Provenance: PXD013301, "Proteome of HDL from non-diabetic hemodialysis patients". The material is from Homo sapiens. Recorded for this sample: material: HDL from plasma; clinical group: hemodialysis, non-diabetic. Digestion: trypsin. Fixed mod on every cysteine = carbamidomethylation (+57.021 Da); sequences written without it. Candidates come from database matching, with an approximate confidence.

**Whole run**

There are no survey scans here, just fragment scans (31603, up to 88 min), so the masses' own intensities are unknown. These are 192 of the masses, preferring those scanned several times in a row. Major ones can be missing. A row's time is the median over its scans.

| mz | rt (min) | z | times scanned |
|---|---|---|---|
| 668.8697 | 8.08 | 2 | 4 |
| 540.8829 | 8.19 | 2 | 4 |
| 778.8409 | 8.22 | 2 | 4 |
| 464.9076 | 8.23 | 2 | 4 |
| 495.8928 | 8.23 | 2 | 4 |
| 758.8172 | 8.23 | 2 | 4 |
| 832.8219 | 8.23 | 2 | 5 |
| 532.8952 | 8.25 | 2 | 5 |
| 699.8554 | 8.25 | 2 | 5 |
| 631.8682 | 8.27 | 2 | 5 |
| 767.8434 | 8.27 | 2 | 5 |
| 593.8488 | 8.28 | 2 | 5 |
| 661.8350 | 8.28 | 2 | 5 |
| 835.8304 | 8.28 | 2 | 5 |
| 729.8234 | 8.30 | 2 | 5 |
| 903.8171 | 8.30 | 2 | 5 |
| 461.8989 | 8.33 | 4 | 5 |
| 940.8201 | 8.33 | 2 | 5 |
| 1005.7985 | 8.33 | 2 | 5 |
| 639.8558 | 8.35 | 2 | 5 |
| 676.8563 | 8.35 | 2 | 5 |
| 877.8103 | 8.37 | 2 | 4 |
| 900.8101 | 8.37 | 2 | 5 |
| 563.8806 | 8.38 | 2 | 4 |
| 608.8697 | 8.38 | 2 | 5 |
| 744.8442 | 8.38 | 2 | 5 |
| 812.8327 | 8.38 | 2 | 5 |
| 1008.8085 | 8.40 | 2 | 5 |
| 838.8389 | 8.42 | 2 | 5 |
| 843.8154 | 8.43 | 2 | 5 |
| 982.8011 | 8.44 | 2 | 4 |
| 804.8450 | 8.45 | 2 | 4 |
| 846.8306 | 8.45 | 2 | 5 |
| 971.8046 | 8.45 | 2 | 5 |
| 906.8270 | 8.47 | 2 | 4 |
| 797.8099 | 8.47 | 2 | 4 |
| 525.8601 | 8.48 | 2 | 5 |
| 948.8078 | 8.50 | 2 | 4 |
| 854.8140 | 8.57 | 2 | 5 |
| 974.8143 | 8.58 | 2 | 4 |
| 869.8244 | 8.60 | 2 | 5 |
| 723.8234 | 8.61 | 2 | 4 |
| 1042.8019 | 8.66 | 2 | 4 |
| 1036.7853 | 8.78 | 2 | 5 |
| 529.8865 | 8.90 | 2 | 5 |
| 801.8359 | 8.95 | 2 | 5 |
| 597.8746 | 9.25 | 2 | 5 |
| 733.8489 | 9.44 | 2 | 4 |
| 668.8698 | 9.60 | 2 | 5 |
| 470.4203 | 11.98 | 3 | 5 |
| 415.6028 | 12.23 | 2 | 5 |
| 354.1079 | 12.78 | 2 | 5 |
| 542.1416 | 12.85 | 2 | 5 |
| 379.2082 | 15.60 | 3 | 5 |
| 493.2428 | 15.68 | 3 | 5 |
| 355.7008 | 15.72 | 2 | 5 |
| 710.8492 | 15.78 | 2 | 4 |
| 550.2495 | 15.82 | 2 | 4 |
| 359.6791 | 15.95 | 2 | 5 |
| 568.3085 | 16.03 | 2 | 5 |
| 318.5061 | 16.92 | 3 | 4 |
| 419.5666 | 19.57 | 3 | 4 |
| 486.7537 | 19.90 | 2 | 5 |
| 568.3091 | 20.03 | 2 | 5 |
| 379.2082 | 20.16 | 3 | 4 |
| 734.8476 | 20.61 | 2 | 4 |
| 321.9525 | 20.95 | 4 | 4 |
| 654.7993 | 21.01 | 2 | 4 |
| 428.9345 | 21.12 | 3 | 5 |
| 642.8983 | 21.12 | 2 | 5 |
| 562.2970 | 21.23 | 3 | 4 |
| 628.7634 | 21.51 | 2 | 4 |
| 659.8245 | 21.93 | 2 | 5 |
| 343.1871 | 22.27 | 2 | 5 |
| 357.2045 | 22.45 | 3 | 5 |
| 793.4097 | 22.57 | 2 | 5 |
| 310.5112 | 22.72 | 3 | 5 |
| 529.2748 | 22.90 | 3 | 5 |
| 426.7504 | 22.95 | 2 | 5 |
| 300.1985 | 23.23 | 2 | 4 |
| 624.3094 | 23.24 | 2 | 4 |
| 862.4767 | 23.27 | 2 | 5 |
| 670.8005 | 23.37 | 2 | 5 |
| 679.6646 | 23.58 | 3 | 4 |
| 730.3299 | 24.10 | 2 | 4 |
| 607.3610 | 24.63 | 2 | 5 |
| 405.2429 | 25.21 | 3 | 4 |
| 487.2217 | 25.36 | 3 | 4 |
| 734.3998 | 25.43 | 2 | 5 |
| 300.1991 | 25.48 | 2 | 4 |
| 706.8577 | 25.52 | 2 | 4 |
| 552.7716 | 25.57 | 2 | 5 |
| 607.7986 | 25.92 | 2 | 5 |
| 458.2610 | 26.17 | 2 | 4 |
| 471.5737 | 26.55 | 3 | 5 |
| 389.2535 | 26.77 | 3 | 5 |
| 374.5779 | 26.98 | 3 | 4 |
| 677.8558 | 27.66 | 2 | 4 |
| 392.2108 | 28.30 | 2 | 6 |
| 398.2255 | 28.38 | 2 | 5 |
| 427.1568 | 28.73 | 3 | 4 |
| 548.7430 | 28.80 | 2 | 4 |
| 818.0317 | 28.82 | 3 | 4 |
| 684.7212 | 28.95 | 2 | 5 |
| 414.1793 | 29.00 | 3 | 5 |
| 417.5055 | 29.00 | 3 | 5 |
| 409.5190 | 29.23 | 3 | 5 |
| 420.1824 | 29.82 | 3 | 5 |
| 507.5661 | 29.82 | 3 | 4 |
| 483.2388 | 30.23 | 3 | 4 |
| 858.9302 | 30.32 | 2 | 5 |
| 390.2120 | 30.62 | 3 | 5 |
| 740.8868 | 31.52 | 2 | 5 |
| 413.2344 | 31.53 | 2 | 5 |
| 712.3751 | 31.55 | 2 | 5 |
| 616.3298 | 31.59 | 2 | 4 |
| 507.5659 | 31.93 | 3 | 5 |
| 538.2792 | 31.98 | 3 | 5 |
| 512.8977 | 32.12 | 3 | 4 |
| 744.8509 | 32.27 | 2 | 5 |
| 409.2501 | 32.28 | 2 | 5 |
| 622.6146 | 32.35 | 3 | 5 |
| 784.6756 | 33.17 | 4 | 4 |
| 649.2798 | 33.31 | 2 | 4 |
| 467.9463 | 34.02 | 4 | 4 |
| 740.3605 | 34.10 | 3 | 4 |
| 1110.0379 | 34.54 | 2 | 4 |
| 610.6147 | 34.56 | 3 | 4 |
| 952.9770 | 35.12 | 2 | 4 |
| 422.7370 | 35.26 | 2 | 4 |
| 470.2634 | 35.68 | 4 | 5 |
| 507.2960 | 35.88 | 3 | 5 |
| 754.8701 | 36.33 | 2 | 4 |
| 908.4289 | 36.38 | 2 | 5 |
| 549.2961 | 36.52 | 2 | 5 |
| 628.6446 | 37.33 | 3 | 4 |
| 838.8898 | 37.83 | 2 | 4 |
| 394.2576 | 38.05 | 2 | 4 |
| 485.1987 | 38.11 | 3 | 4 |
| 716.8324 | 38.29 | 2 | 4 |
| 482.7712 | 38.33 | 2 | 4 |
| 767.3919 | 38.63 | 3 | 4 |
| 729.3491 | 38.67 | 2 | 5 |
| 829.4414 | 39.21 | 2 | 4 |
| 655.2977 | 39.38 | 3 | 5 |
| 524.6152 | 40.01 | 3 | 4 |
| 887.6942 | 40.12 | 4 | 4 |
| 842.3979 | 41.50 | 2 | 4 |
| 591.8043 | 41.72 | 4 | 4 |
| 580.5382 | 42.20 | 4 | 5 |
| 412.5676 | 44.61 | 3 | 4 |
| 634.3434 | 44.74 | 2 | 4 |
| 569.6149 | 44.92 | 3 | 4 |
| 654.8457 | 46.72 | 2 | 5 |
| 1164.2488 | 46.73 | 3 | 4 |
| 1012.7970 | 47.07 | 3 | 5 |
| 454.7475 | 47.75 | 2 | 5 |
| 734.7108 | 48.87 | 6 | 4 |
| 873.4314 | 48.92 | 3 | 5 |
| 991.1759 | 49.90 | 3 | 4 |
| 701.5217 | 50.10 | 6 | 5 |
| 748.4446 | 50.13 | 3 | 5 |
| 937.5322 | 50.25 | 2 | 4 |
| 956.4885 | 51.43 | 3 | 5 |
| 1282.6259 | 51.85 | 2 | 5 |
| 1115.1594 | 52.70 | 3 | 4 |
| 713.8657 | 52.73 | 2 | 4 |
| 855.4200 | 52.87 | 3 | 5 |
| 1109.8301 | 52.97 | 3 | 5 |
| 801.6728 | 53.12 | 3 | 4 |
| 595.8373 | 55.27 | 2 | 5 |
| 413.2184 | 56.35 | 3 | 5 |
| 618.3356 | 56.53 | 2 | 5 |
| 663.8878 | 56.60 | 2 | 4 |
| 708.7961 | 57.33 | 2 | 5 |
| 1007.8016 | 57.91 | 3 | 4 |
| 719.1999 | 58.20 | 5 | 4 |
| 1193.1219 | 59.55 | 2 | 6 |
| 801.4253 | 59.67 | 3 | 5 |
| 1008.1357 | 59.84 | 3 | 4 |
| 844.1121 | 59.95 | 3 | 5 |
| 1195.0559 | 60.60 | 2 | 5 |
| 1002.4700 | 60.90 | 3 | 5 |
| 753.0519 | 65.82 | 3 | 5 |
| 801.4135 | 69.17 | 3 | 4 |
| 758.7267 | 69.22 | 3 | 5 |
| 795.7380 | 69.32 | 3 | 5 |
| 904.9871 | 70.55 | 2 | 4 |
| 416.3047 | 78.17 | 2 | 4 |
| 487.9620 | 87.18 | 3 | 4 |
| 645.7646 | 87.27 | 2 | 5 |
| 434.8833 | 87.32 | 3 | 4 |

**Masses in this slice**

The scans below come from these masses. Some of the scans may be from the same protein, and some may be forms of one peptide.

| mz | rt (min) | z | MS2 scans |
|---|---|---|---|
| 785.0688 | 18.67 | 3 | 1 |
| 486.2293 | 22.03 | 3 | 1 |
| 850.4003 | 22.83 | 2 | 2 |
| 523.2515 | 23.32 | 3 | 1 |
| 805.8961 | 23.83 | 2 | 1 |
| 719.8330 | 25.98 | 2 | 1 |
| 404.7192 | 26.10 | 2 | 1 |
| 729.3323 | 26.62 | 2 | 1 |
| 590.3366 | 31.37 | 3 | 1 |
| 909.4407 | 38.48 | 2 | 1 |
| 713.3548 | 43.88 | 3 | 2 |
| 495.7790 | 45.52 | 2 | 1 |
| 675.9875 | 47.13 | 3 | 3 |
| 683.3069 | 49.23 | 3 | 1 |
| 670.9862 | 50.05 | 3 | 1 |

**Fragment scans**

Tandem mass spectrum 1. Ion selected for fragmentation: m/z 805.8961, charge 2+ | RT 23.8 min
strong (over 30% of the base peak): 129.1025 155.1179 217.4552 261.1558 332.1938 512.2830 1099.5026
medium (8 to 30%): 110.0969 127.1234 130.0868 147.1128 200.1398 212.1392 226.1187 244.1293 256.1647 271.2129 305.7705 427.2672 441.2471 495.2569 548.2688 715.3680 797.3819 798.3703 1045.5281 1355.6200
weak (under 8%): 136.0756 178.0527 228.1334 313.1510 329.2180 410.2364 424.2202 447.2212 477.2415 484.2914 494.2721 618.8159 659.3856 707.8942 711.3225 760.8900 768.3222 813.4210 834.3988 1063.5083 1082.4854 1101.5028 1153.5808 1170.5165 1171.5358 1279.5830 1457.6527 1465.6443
Explained peaks: y(1) +K = 147.1128 | y(2) +N = 261.1558 | y(3) +A = 332.1938 | y(4) +D = 447.2212 | y(5) +T = 548.2688 | y(6) +Y = 711.3225 | y(7) +S = 798.3703 | y(10) +PGF = 1099.5026 | y(13) +GQA = 1355.6200 | b(1) +[+26.0157]-K = 155.1179 | b(2) +T = 256.1647 | b(4) +GQ = 441.2471 | b(5) +A = 512.2830 | b(8) +PGF = 813.4210 | b(10) +SY = 1063.5083 | b(12) +TD = 1279.5830 | y(1)-H2O = 129.1025 | y(1)-NH3 = 130.0868 | y(2)-NH3 = 244.1293 | y(10)-NH3 = 1082.4854 | b(4)-NH3 = 424.2202 | b(5)-H2O = 494.2721 | b(5)-NH3 = 495.2569 | b(10)-H2O = 1045.5281 | a(1) = 127.1234 | a(5) = 484.2914 | prec-NH3++ = 797.3819 | int. APG = 226.1187 | imm(Y) = 136.0756
Match: [+26.0157]-KTGQAPGFSYTDANK
Estimated probability: 0.90
Runners-up: -
From: Cytochrome c (CYCS, P62894, Bos taurus), a common contaminant

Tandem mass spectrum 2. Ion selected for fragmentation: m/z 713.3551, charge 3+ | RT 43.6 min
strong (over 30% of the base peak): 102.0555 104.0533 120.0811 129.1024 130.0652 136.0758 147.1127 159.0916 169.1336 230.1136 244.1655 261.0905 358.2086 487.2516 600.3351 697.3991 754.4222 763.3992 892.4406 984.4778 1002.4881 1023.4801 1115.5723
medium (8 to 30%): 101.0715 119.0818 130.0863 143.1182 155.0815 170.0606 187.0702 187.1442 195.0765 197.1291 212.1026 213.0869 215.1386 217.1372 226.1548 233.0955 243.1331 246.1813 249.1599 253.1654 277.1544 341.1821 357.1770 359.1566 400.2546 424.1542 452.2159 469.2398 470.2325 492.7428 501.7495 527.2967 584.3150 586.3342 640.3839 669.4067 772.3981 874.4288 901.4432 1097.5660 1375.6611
Explained peaks: y(1) +K = 147.1127 | y(2) +P = 244.1655 | y(3) +N = 358.2086 | y(4) +E = 487.2516 | y(5) +L = 600.3351 | y(6) +Y = 763.3992 | y(7) +E = 892.4406 | y(8) +M = 1023.4801 | b(4) = 400.2546 | b(5) +W = 586.3342 | b(7) +GE = 772.3981 | b(8) +E = 901.4432 | b(9) +T = 1002.4881 | b(9)++ = 501.7495 | b(10) +L = 1115.5723 | b(12) +ME = 1375.6611 | y(1)-H2O = 129.1024 | y(1)-NH3 = 130.0863 | y(2)-H2O = 226.1548 | y(3)-NH3 = 341.1821 | y(4)-H2O = 469.2398 | y(7)-H2O = 874.4288 | b(9)-H2O = 984.4778 | b(9)-H2O++ = 492.7428 | b(10)-H2O = 1097.5660 | int. GE = 187.0702 | int. IT-CO = 187.1442 | int. IT-H2O = 197.1291 | int. NP = 212.1026 | int. IT = 215.1386 | int. ME-CO = 233.0955 | int. LE = 243.1331 | int. YL-CO = 249.1599 | int. ME = 261.0905 | int. YL = 277.1544 | int. LEN = 357.1770 | int. MEY = 424.1542 | imm(E) = 102.0555 | imm(M) = 104.0533 | imm(Y) = 136.0758 | imm(W) = 159.0916
Match: KGITWGEETLMEYLENPK
Estimated probability: 0.99
Runners-up: -
From: Cytochrome c (CYCS, P62894, Bos taurus), a common contaminant

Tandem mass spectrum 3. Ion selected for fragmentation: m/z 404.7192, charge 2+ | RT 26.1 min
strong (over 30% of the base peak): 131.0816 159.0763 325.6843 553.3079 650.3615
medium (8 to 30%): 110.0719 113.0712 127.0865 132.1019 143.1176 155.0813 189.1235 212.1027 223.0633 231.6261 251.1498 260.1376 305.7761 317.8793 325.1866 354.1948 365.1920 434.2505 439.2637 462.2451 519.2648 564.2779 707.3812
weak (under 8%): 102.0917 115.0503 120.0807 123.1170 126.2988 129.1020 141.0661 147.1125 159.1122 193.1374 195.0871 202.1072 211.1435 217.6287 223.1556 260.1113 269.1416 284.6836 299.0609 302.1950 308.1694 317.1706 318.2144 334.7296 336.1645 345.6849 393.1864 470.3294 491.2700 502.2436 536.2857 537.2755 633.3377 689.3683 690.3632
Explained peaks: y(1) +L = 132.1019 | y(2) +G = 189.1235 | y(4) +LH = 439.2637 | y(5) +N = 553.3079 | y(6) +P = 650.3615 | y(6)++ = 325.6843 | y(7) +G = 707.3812 | y(7)++ = 354.1948 | b(2) +TG = 159.0763 | y(3)-H2O = 308.1694 | y(5)-NH3 = 536.2857 | y(6)-NH3 = 633.3377 | y(6)-NH3++ = 317.1706 | y(7)-NH3++ = 345.6849 | b(2)-H2O = 141.0661 | a(2) = 131.0816 | int. GP-CO = 127.0865 | int. GP = 155.0813 | int. HG = 195.0871 | int. PN = 212.1027 | int. LH-CO = 223.1556 | int. LH = 251.1498 | int. PNL = 325.1866 | int. NLH = 365.1920 | int. PNLH = 462.2451 | int. PNLHG = 519.2648 | imm(H) = 110.0719
Match: TGPNLHGL
Estimated probability: 0.99
Runners-up: -
From: Cytochrome c (CYCS, P62894, Bos taurus), a common contaminant

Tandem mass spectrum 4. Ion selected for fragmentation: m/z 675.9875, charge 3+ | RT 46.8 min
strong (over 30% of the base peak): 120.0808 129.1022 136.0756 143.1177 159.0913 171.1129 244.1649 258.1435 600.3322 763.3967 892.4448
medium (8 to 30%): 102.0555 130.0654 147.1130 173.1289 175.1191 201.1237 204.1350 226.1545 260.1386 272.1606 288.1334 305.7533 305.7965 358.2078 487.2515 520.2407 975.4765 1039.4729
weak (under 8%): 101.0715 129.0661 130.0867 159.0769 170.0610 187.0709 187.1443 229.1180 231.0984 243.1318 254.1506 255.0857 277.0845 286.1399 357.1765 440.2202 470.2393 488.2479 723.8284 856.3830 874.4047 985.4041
Compared with scan 2, this peptide measures about 112.10 Da lighter. Recurring here: scan 2's y(1), y(2), y(3), y(4), y(5), y(6) and y(7).
Explained peaks: y(1) +K = 147.1130 | y(2) +P = 244.1649 | y(3) +N = 358.2078 | y(4) +E = 487.2515 | y(5) +L = 600.3322 | y(6) +Y = 763.3967 | y(7) +E = 892.4448 | y(8) +M[+15.9949] = 1039.4729 | y(8)++ = 520.2407 | b(2) +GI = 171.1129 | b(3) +T = 272.1606 | y(1)-H2O = 129.1022 | y(1)-NH3 = 130.0867 | y(2)-H2O = 226.1545 | y(8)-CH4SO = 975.4765 | b(3)-H2O = 254.1506 | b(8)-H2O = 856.3830 | a(2) = 143.1177 | int. GE-CO = 159.0769 | int. GE = 187.0709 | int. ET = 231.0984 | int. LE = 243.1318 | int. TW-CO = 260.1386 | int. M[+15.9949]E = 277.0845 | int. TW = 288.1334 | int. LEN = 357.1765 | imm(E) = 102.0555 | imm(Y) = 136.0756 | imm(W) = 159.0913
Match: GITWGEETLM[+15.9949]EYLENPK
Estimated probability: 0.99
Runners-up: -
From: Cytochrome c (CYCS, P62894, Bos taurus), a common contaminant

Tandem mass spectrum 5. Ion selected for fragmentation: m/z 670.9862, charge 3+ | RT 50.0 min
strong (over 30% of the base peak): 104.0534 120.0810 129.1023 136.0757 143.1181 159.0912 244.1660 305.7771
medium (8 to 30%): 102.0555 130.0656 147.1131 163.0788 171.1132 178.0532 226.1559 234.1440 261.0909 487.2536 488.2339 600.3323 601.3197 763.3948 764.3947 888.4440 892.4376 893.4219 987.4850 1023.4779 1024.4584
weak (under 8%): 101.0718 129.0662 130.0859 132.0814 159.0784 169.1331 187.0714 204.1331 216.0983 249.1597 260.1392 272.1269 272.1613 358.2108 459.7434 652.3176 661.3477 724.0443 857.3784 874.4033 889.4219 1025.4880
Explained peaks: y(1) +K = 147.1131 | y(2) +P = 244.1660 | y(3) +N = 358.2108 | y(4) +E = 487.2536 | y(5) +L = 600.3323 | y(6) +Y = 763.3948 | y(7) +E = 892.4376 | y(8) +M = 1023.4779 | b(2) +GI = 171.1132 | b(3) +T = 272.1613 | b(8) = 874.4033 | b(9) +L = 987.4850 | y(1)-H2O = 129.1023 | y(1)-NH3 = 130.0859 | y(2)-H2O = 226.1559 | a(2) = 143.1181 | int. GE-CO = 159.0784 | int. GE = 187.0714 | int. ME = 261.0909 | imm(E) = 102.0555 | imm(M) = 104.0534 | imm(Y) = 136.0757 | imm(W) = 159.0912 | y(6) iso1 = 764.3947
Match: GITWGEETLMEYLENPK as its M+1 isotope
Estimated probability: 0.40
Runners-up: GITWGEETLMEYLEN[+0.9840]PK (prob. 0.20)
A deamidated peptide is hard to tell from a heavier isotope of the unmodified one.
From: Cytochrome c (CYCS, P62894, Bos taurus), a common contaminant, if the peptide is right

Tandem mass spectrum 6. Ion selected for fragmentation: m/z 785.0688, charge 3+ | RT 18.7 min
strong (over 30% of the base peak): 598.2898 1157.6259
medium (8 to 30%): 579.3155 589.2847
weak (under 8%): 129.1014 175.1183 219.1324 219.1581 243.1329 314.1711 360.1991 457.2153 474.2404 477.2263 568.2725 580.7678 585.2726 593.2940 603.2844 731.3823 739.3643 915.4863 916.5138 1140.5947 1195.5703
Explained peaks: -
Match: unknown

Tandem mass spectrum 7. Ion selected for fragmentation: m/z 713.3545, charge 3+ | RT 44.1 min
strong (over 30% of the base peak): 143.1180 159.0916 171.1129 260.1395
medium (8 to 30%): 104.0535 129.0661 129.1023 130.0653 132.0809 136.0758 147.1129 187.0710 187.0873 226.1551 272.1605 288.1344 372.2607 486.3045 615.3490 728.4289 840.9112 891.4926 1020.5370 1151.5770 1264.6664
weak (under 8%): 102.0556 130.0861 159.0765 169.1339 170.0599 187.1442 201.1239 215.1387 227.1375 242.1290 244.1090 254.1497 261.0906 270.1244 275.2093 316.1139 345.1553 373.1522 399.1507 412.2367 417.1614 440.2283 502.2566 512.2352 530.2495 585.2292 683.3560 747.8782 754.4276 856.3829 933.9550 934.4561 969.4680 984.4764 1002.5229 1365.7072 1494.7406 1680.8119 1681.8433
Against scan 4, this peptide measures about 112.10 Da heavier. Recurring here: that scan's b(2), b(3) and y(1). Shifted by that mass: scan 4's y(8) to 1151.5770 (y(9) here).
Explained peaks: y(1) +K = 147.1129 | y(2) +K = 275.2093 | y(3) +P = 372.2607 | y(4) +N = 486.3045 | y(5) +E = 615.3490 | y(6) +L = 728.4289 | y(7) +Y = 891.4926 | y(8) +E = 1020.5370 | y(9) +M = 1151.5770 | y(10) +L = 1264.6664 | y(11) +T = 1365.7072 | y(11)++ = 683.3560 | y(12) +E = 1494.7406 | y(12)++ = 747.8782 | y(14) +GE = 1680.8119 | y(14)++ = 840.9112 | y(15)++ +W = 933.9550 | y(16)++ +T = 984.4764 | b(2) +GI = 171.1129 | b(3) +T = 272.1605 | y(1)-H2O = 129.1023 | y(1)-NH3 = 130.0861 | y(8)-H2O = 1002.5229 | y(8)-NH3++ = 502.2566 | b(3)-H2O = 254.1497 | b(4)-H2O = 440.2283 | b(8)-H2O = 856.3829 | b(9)-H2O = 969.4680 | a(2) = 143.1180 | int. GE-CO = 159.0765 | int. GE = 187.0710 | int. IT-CO = 187.1442 | int. IT = 215.1387 | int. PK = 226.1551 | int. WG = 244.1090 | int. TW-CO = 260.1395 | int. ME = 261.0906 | int. TW-H2O = 270.1244 | int. TW = 288.1344 | int. GEE = 316.1139 | int. TWG = 345.1553 | int. WGE = 373.1522 | int. GEET = 417.1614 | imm(E) = 102.0556 | imm(M) = 104.0535 | imm(Y) = 136.0758 | imm(W) = 159.0916 | y(15)++ iso1 = 934.4561
Match: GITWGEETLMEYLENPKK
Estimated probability: 0.99
Runners-up: -
From: Cytochrome c (CYCS, P62894, Bos taurus), a common contaminant

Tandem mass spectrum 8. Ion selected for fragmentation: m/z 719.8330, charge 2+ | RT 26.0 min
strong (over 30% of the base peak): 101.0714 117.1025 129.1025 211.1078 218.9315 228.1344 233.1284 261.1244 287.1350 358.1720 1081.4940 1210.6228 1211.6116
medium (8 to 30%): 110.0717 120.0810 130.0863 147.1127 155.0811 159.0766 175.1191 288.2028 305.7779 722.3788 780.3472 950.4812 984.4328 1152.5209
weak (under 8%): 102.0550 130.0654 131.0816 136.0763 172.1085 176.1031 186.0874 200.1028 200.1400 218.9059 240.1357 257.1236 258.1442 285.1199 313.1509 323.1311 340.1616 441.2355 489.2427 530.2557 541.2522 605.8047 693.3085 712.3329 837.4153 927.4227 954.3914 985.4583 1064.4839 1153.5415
Explained peaks: y(1) +K = 147.1127 | y(5) = 530.2557 | y(7) +SY = 780.3472 | y(8) +F = 927.4227 | y(9) +G = 984.4328 | y(10) +P = 1081.4940 | y(10)++ = 541.2522 | y(11) +A = 1152.5209 | b(2) +TG = 159.0766 | b(3) +Q = 287.1350 | b(4) +A = 358.1720 | y(1)-H2O = 129.1025 | y(1)-NH3 = 130.0863 | b(4)-H2O = 340.1616 | a(2) = 131.0816 | int. GQA = 257.1236 | imm(Q) = 101.0714 | imm(F) = 120.0810 | imm(Y) = 136.0763
Match: TGQAPGFSYT[-18.0106]DANK
Estimated probability: 0.45
Runners-up: TGQAPGFSYTD[-18.0106]ANK (prob. 0.40)
The site of the modification is ambiguous.
From: Cytochrome c (CYCS, P62894, Bos taurus), a common contaminant

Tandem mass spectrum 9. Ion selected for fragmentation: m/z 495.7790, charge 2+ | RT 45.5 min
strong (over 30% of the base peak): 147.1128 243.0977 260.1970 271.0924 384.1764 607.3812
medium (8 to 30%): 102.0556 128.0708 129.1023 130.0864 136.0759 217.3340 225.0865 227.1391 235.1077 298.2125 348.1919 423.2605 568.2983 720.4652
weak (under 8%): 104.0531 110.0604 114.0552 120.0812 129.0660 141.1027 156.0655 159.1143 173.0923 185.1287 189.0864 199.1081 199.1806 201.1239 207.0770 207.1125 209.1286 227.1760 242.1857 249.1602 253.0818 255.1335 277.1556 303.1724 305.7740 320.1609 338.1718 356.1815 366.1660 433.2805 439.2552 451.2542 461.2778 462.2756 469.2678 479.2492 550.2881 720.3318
Explained peaks: y(1) +K = 147.1128 | y(2) +L = 260.1970 | y(3) +Y = 423.2605 | y(5) +IA = 607.3812 | y(6) +L = 720.4652 | b(1) +[+26.0157]-E = 156.0655 | b(2) +D = 271.0924 | b(3) +L = 384.1764 | b(5) +IA = 568.2983 | y(1)-H2O = 129.1023 | y(1)-NH3 = 130.0864 | y(2)-H2O = 242.1857 | b(2)-H2O = 253.0818 | b(3)-H2O = 366.1660 | b(4)-H2O = 479.2492 | b(5)-H2O = 550.2881 | a(1) = 128.0708 | a(2) = 243.0977 | a(3) = 356.1815 | int. IA = 185.1287 | int. LI-CO = 199.1806 | int. AY-CO = 207.1125 | int. LI = 227.1760 | int. AY = 235.1077 | int. YL-CO = 249.1602 | int. YL = 277.1556 | int. LIA = 298.2125 | int. IAY = 348.1919 | int. LIAY = 461.2778 | imm(E) = 102.0556 | imm(Y) = 136.0759
Match: [+26.0157]-EDLIAYLK
Estimated probability: 0.85
Runners-up: -
From: Cytochrome c (CYCS, P62894, Bos taurus), a common contaminant

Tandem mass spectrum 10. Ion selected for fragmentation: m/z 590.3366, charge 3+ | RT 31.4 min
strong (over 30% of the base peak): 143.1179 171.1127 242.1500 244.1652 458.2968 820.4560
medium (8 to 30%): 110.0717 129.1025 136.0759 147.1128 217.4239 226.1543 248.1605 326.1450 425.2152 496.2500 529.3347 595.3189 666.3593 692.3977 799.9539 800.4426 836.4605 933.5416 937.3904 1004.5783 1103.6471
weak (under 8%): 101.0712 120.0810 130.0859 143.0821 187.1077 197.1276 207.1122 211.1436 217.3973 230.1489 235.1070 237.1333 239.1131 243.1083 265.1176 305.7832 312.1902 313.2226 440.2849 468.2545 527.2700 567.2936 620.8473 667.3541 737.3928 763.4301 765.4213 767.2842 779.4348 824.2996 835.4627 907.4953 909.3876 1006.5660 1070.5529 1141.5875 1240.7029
Explained peaks: y(1) +K = 147.1128 | y(2) +T = 248.1605 | y(4) +PL = 458.2968 | y(5) +A = 529.3347 | y(6) +Y = 692.3977 | y(7) +A = 763.4301 | y(8) +G = 820.4560 | y(9) +L = 933.5416 | y(10) +A = 1004.5783 | y(11) +V = 1103.6471 | y(12) +H = 1240.7029 | y(16)++ = 799.9539 | y(17)++ +A = 835.4627 | b(2) +VA = 171.1127 | b(3) +A = 242.1500 | b(7) = 666.3593 | b(8) +V = 765.4213 | b(9) +A = 836.4605 | b(11) +LG = 1006.5660 | y(1)-H2O = 129.1025 | y(1)-NH3 = 130.0859 | y(2)-H2O = 230.1489 | y(4)-H2O = 440.2849 | a(2) = 143.1179 | int. AA = 143.0821 | int. VS = 187.1077 | int. AY-CO = 207.1122 | int. PL = 211.1436 | int. AY = 235.1070 | int. HV = 237.1333 | int. TH = 239.1131 | int. PLT = 312.1902 | int. STH = 326.1450 | int. VSTH = 425.2152 | imm(H) = 110.0717 | imm(Y) = 136.0759
Match: VAAVSTHVALGAYAPLTK
Estimated probability: 0.99
Runners-up: -
From: Indian hedgehog protein (IHH, Q14623)

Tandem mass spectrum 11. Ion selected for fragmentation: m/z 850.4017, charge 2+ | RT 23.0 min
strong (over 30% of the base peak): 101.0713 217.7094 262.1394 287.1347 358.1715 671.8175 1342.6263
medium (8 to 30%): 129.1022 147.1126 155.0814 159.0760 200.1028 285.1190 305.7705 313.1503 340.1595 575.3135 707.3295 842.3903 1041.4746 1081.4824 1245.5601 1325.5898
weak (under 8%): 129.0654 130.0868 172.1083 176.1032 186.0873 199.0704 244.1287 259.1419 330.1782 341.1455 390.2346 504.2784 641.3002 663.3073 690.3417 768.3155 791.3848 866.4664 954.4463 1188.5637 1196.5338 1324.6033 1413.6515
Explained peaks: y(1) +K = 147.1126 | y(2) +N[+0.9840] = 262.1394 | y(3) +K = 390.2346 | y(4) +N = 504.2784 | y(5) +A = 575.3135 | y(6) +D = 690.3417 | y(7) +T = 791.3848 | y(8) +Y = 954.4463 | y(9) +S = 1041.4746 | y(10) +F = 1188.5637 | y(11) +G = 1245.5601 | y(12) +P = 1342.6263 | y(12)++ = 671.8175 | y(13) +A = 1413.6515 | y(13)++ = 707.3295 | b(2) +TG = 159.0760 | b(3) +Q = 287.1347 | b(4) +A = 358.1715 | y(1)-H2O = 129.1022 | y(1)-NH3 = 130.0868 | y(2)-H2O = 244.1287 | y(12)-H2O = 1324.6033 | y(12)-NH3 = 1325.5898 | y(12)-NH3++ = 663.3073 | b(4)-H2O = 340.1595 | b(4)-NH3 = 341.1455 | b(7)-H2O = 641.3002 | a(3) = 259.1419 | a(4) = 330.1782 | int. PG = 155.0814 | int. QA-CO = 172.1083 | int. GQ = 186.0873 | int. QA = 200.1028 | imm(Q) = 101.0713
Match: TGQAPGFSYTDANKN[+0.9840]K
Estimated probability: 0.99
Runners-up: -
From: Cytochrome c (CYCS, P62894, Bos taurus), a common contaminant

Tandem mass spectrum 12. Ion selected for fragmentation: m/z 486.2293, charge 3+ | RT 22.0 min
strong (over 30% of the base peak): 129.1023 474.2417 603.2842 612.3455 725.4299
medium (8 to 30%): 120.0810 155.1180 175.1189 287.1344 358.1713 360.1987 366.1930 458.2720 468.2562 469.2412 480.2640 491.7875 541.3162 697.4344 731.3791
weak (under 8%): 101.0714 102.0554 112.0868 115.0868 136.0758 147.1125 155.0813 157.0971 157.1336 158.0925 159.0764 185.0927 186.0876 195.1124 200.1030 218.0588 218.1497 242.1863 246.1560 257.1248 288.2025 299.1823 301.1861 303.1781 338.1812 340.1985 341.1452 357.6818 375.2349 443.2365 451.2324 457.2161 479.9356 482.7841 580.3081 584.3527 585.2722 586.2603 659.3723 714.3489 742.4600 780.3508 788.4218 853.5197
Relative to scan 1, the neutral mass is about 154.11 Da lighter. Recurring here: scan 1's y(1). Shifted by that mass: scan 1's b(4) to 287.1344 (b(3) here), b(5) to 358.1713 (b(4) here).
Explained peaks: y(1) +K = 147.1125 | b(2) +TG = 159.0764 | b(3) +Q = 287.1344 | b(4) +A = 358.1713 | y(1)-H2O = 129.1023 | y(7)-H2O = 780.3508 | b(4)-NH3 = 341.1452 | imm(Q) = 101.0714 | imm(F) = 120.0810 | imm(Y) = 136.0758
Match: TGQAPGFSYTDANK
Estimated probability: 0.90
Runners-up: -
From: Cytochrome c (CYCS, P62894, Bos taurus), a common contaminant

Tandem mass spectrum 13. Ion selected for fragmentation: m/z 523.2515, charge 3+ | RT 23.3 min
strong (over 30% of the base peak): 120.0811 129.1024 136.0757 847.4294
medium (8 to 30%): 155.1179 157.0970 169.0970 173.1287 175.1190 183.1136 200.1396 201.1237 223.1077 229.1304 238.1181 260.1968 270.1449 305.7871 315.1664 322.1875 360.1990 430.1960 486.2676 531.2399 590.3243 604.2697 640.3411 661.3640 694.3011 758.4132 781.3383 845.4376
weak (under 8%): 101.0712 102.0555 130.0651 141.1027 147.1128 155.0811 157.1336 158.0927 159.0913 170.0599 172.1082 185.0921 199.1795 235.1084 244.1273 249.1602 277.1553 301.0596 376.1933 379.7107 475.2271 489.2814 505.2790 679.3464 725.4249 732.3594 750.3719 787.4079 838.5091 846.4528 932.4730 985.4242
Explained peaks: y(1) +K = 147.1128 | y(2) +N[-17.0265] = 244.1273 | y(3) +A = 315.1664 | y(4) +D = 430.1960 | y(5) +T = 531.2399 | y(6) +Y = 694.3011 | y(7) +S = 781.3383 | y(9) +GF = 985.4242 | b(5) = 486.2676 | b(7) +PG = 640.3411 | b(8) +F = 787.4079 | y(1)-H2O = 129.1024 | b(3)-NH3 = 270.1449 | imm(Q) = 101.0712 | imm(F) = 120.0811 | imm(Y) = 136.0757
Match: KTGQAPGFSYTDAN[-17.0265]K
Estimated probability: 0.75
Runners-up: -
From: Cytochrome c (CYCS, P62894, Bos taurus), a common contaminant, if the peptide is right

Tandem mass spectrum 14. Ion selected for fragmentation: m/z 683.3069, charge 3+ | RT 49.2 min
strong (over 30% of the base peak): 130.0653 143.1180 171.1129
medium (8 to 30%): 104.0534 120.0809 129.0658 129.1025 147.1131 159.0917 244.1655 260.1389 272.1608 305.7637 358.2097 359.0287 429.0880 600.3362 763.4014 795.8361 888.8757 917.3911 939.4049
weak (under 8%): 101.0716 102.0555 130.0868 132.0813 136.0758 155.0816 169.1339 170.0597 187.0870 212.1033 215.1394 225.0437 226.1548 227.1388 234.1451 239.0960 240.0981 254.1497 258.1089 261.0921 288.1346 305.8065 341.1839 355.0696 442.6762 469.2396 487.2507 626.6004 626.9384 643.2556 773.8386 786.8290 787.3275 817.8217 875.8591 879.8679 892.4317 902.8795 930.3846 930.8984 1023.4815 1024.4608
Compared with scan 4, the neutral mass is about 21.96 Da heavier. Shared peaks include that scan's b(3), y(1), y(2), y(3), y(4), y(5), y(6) and y(7).
Explained peaks: y(1) +K = 147.1131 | y(2) +P = 244.1655 | y(3) +N = 358.2097 | y(4) +E = 487.2507 | y(5) +L = 600.3362 | y(6) +Y = 763.4014 | y(7) +E = 892.4317 | y(8) +M = 1023.4815 | y(13)++ = 795.8361 | y(14)++ +W = 888.8757 | y(15)++ +T = 939.4049 | b(2) +GI = 171.1129 | b(3) +T = 272.1608 | y(1)-H2O = 129.1025 | y(1)-NH3 = 130.0868 | y(2)-H2O = 226.1548 | y(2)-NH3 = 227.1388 | y(3)-NH3 = 341.1839 | y(4)-H2O = 469.2396 | y(13)-H2O++ = 786.8290 | y(13)-NH3++ = 787.3275 | y(14)-H2O++ = 879.8679 | y(15)-NH3++ = 930.8984 | b(3)-H2O = 254.1497 | a(2) = 143.1180 | prec++ = 1024.4608 | int. NP = 212.1033 | int. IT = 215.1394 | int. TW-CO = 260.1389 | int. ME = 261.0921 | int. TW = 288.1346 | imm(E) = 102.0555 | imm(M) = 104.0534 | imm(Y) = 136.0758 | imm(W) = 159.0917
Match: GITWGEETLMEYLENPK with a potassium ion in place of a proton (+37.956 Da) (unlocalised)
Estimated probability: 0.90
Runners-up: -
From: Cytochrome c (CYCS, P62894, Bos taurus), a common contaminant

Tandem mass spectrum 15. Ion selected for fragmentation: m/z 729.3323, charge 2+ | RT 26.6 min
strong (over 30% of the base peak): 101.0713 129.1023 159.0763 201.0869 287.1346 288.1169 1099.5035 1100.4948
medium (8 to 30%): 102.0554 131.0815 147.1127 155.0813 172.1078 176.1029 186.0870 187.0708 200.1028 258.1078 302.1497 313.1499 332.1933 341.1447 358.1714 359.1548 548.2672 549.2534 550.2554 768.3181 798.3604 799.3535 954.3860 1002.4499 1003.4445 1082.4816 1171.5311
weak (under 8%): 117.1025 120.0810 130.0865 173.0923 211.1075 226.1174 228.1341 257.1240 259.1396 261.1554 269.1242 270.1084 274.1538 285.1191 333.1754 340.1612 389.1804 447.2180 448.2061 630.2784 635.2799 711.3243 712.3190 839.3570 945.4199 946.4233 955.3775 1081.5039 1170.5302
Explained peaks: y(1) +K = 147.1127 | y(2) +N = 261.1554 | y(3) +A = 332.1933 | y(4) +D = 447.2180 | y(5) +T = 548.2672 | y(6) +Y = 711.3243 | y(7) +S = 798.3604 | y(9) +GF = 1002.4499 | y(10) +P = 1099.5035 | y(10)++ = 550.2554 | y(11) +A = 1170.5302 | b(2) +TG = 159.0763 | b(3) +Q = 287.1346 | b(4) +A = 358.1714 | y(1)-H2O = 129.1023 | y(1)-NH3 = 130.0865 | y(10)-NH3 = 1082.4816 | b(3)-H2O = 269.1242 | b(3)-NH3 = 270.1084 | b(4)-H2O = 340.1612 | b(4)-NH3 = 341.1447 | a(2) = 131.0815 | a(3) = 259.1396 | int. PG = 155.0813 | int. QA-CO = 172.1078 | int. GQ = 186.0870 | int. DA = 187.0708 | int. QA = 200.1028 | int. APG = 226.1174 | int. GQA = 257.1240 | int. TDA = 288.1169 | int. PGF = 302.1497 | int. PGFS = 389.1804 | imm(Q) = 101.0713 | imm(F) = 120.0810 | y(9) iso1 = 1003.4445 | y(11) iso1 = 1171.5311
Match: TGQAPGFSYTDANK as its M+1 isotope
Estimated probability: 0.40
Runners-up: TGQ[+0.9840]APGFSYTDANK (prob. 0.35)
A deamidated peptide is hard to tell from a heavier isotope of the unmodified one.
From: Cytochrome c (CYCS, P62894, Bos taurus), a common contaminant, if the peptide is right

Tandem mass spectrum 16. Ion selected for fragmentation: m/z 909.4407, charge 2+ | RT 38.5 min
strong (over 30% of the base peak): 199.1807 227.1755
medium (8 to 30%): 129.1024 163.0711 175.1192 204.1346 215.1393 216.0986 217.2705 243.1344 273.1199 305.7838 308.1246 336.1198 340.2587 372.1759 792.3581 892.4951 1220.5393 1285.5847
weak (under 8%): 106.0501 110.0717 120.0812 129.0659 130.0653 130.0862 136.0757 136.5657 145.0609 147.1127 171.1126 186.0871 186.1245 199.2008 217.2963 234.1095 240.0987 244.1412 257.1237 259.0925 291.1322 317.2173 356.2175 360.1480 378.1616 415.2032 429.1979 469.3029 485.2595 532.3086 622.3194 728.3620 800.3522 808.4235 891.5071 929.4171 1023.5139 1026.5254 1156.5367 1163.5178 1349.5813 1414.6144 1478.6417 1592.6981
Explained peaks: y(1) +S = 106.0501 | y(2) +G = 163.0711 | y(3) +A = 234.1095 | y(4) +G = 291.1322 | y(5) +S = 378.1616 | y(9) = 792.3581 | y(10) +H = 929.4171 | y(12) +SF = 1163.5178 | y(13) +G = 1220.5393 | y(14) +E = 1349.5813 | b(2) +LL = 227.1755 | b(3) +L = 340.2587 | b(4) +E = 469.3029 | b(9) = 1026.5254 | y(2)-H2O = 145.0609 | y(3)-H2O = 216.0986 | y(4)-H2O = 273.1199 | y(5)-H2O = 360.1480 | y(9)-CH4SO = 728.3620 | y(13)-CH4SO = 1156.5367 | y(14)-CH4SO = 1285.5847 | a(2) = 199.1807 | int. GA = 129.0659 | int. LG = 171.1126 | int. GAG = 186.0871 | int. LE-CO = 215.1393 | int. LE = 243.1344 | int. EE = 259.0925 | int. LLE = 356.2175 | int. LEE = 372.1759 | int. PLGM[+15.9949] = 415.2032 | int. LEEG = 429.1979 | int. LLEE = 485.2595 | imm(H) = 110.0717 | imm(F) = 120.0812
Match: LLLEEGSFHPLGM[+15.9949]SGAGS
Estimated probability: 0.99
Runners-up: -
From: Indian hedgehog protein (IHH, Q14623)

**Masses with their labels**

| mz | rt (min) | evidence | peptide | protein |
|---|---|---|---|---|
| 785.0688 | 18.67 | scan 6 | unknown | - |
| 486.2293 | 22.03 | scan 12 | TGQAPGFSYTDANK | CYCS of Bos taurus, a contaminant |
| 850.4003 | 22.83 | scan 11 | TGQAPGFSYTDANKN[+0.9840]K | CYCS of Bos taurus, a contaminant |
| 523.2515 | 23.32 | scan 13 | KTGQAPGFSYTDAN[-17.0265]K (uncertain) | CYCS of Bos taurus, a contaminant, if the peptide is right |
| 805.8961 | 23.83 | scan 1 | [+26.0157]-KTGQAPGFSYTDANK | CYCS of Bos taurus, a contaminant |
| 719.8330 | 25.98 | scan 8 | TGQAPGFSYT[-18.0106]DANK (site uncertain) | CYCS of Bos taurus, a contaminant |
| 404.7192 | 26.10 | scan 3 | TGPNLHGL | CYCS of Bos taurus, a contaminant |
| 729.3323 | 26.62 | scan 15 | TGQAPGFSYTDANK as its M+1 isotope (only a guess) | CYCS of Bos taurus, a contaminant, if the peptide is right |
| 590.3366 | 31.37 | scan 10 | VAAVSTHVALGAYAPLTK | IHH |
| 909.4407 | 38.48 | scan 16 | LLLEEGSFHPLGM[+15.9949]SGAGS | IHH |
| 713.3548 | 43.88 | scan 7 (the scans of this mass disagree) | GITWGEETLMEYLENPKK | CYCS of Bos taurus, a contaminant |
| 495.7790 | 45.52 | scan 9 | [+26.0157]-EDLIAYLK | CYCS of Bos taurus, a contaminant |
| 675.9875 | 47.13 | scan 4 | GITWGEETLM[+15.9949]EYLENPK | CYCS of Bos taurus, a contaminant |
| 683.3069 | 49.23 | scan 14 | GITWGEETLMEYLENPK, carrying a potassium ion in place of a proton (+37.956 Da) at an undetermined site | CYCS of Bos taurus, a contaminant |
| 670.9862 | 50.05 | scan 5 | GITWGEETLMEYLENPK as its M+1 isotope (only a guess) | CYCS of Bos taurus, a contaminant, if the peptide is right |

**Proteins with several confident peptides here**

- Scans 1, 2, 3, 4, 7, 8, 9, 11, 12 and 14: 8 peptides of Cytochrome c (CYCS, P62894, Bos taurus), a common contaminant. These scans cover residues 29-36, 40-74 and 93-100 of its 105 residues. Scans 5, 13 and 15 may belong here too.
- Scans 10 and 16: 2 peptides of Indian hedgehog protein (IHH, Q14623). These scans cover residues 317-334 and 394-411 of its 411 residues.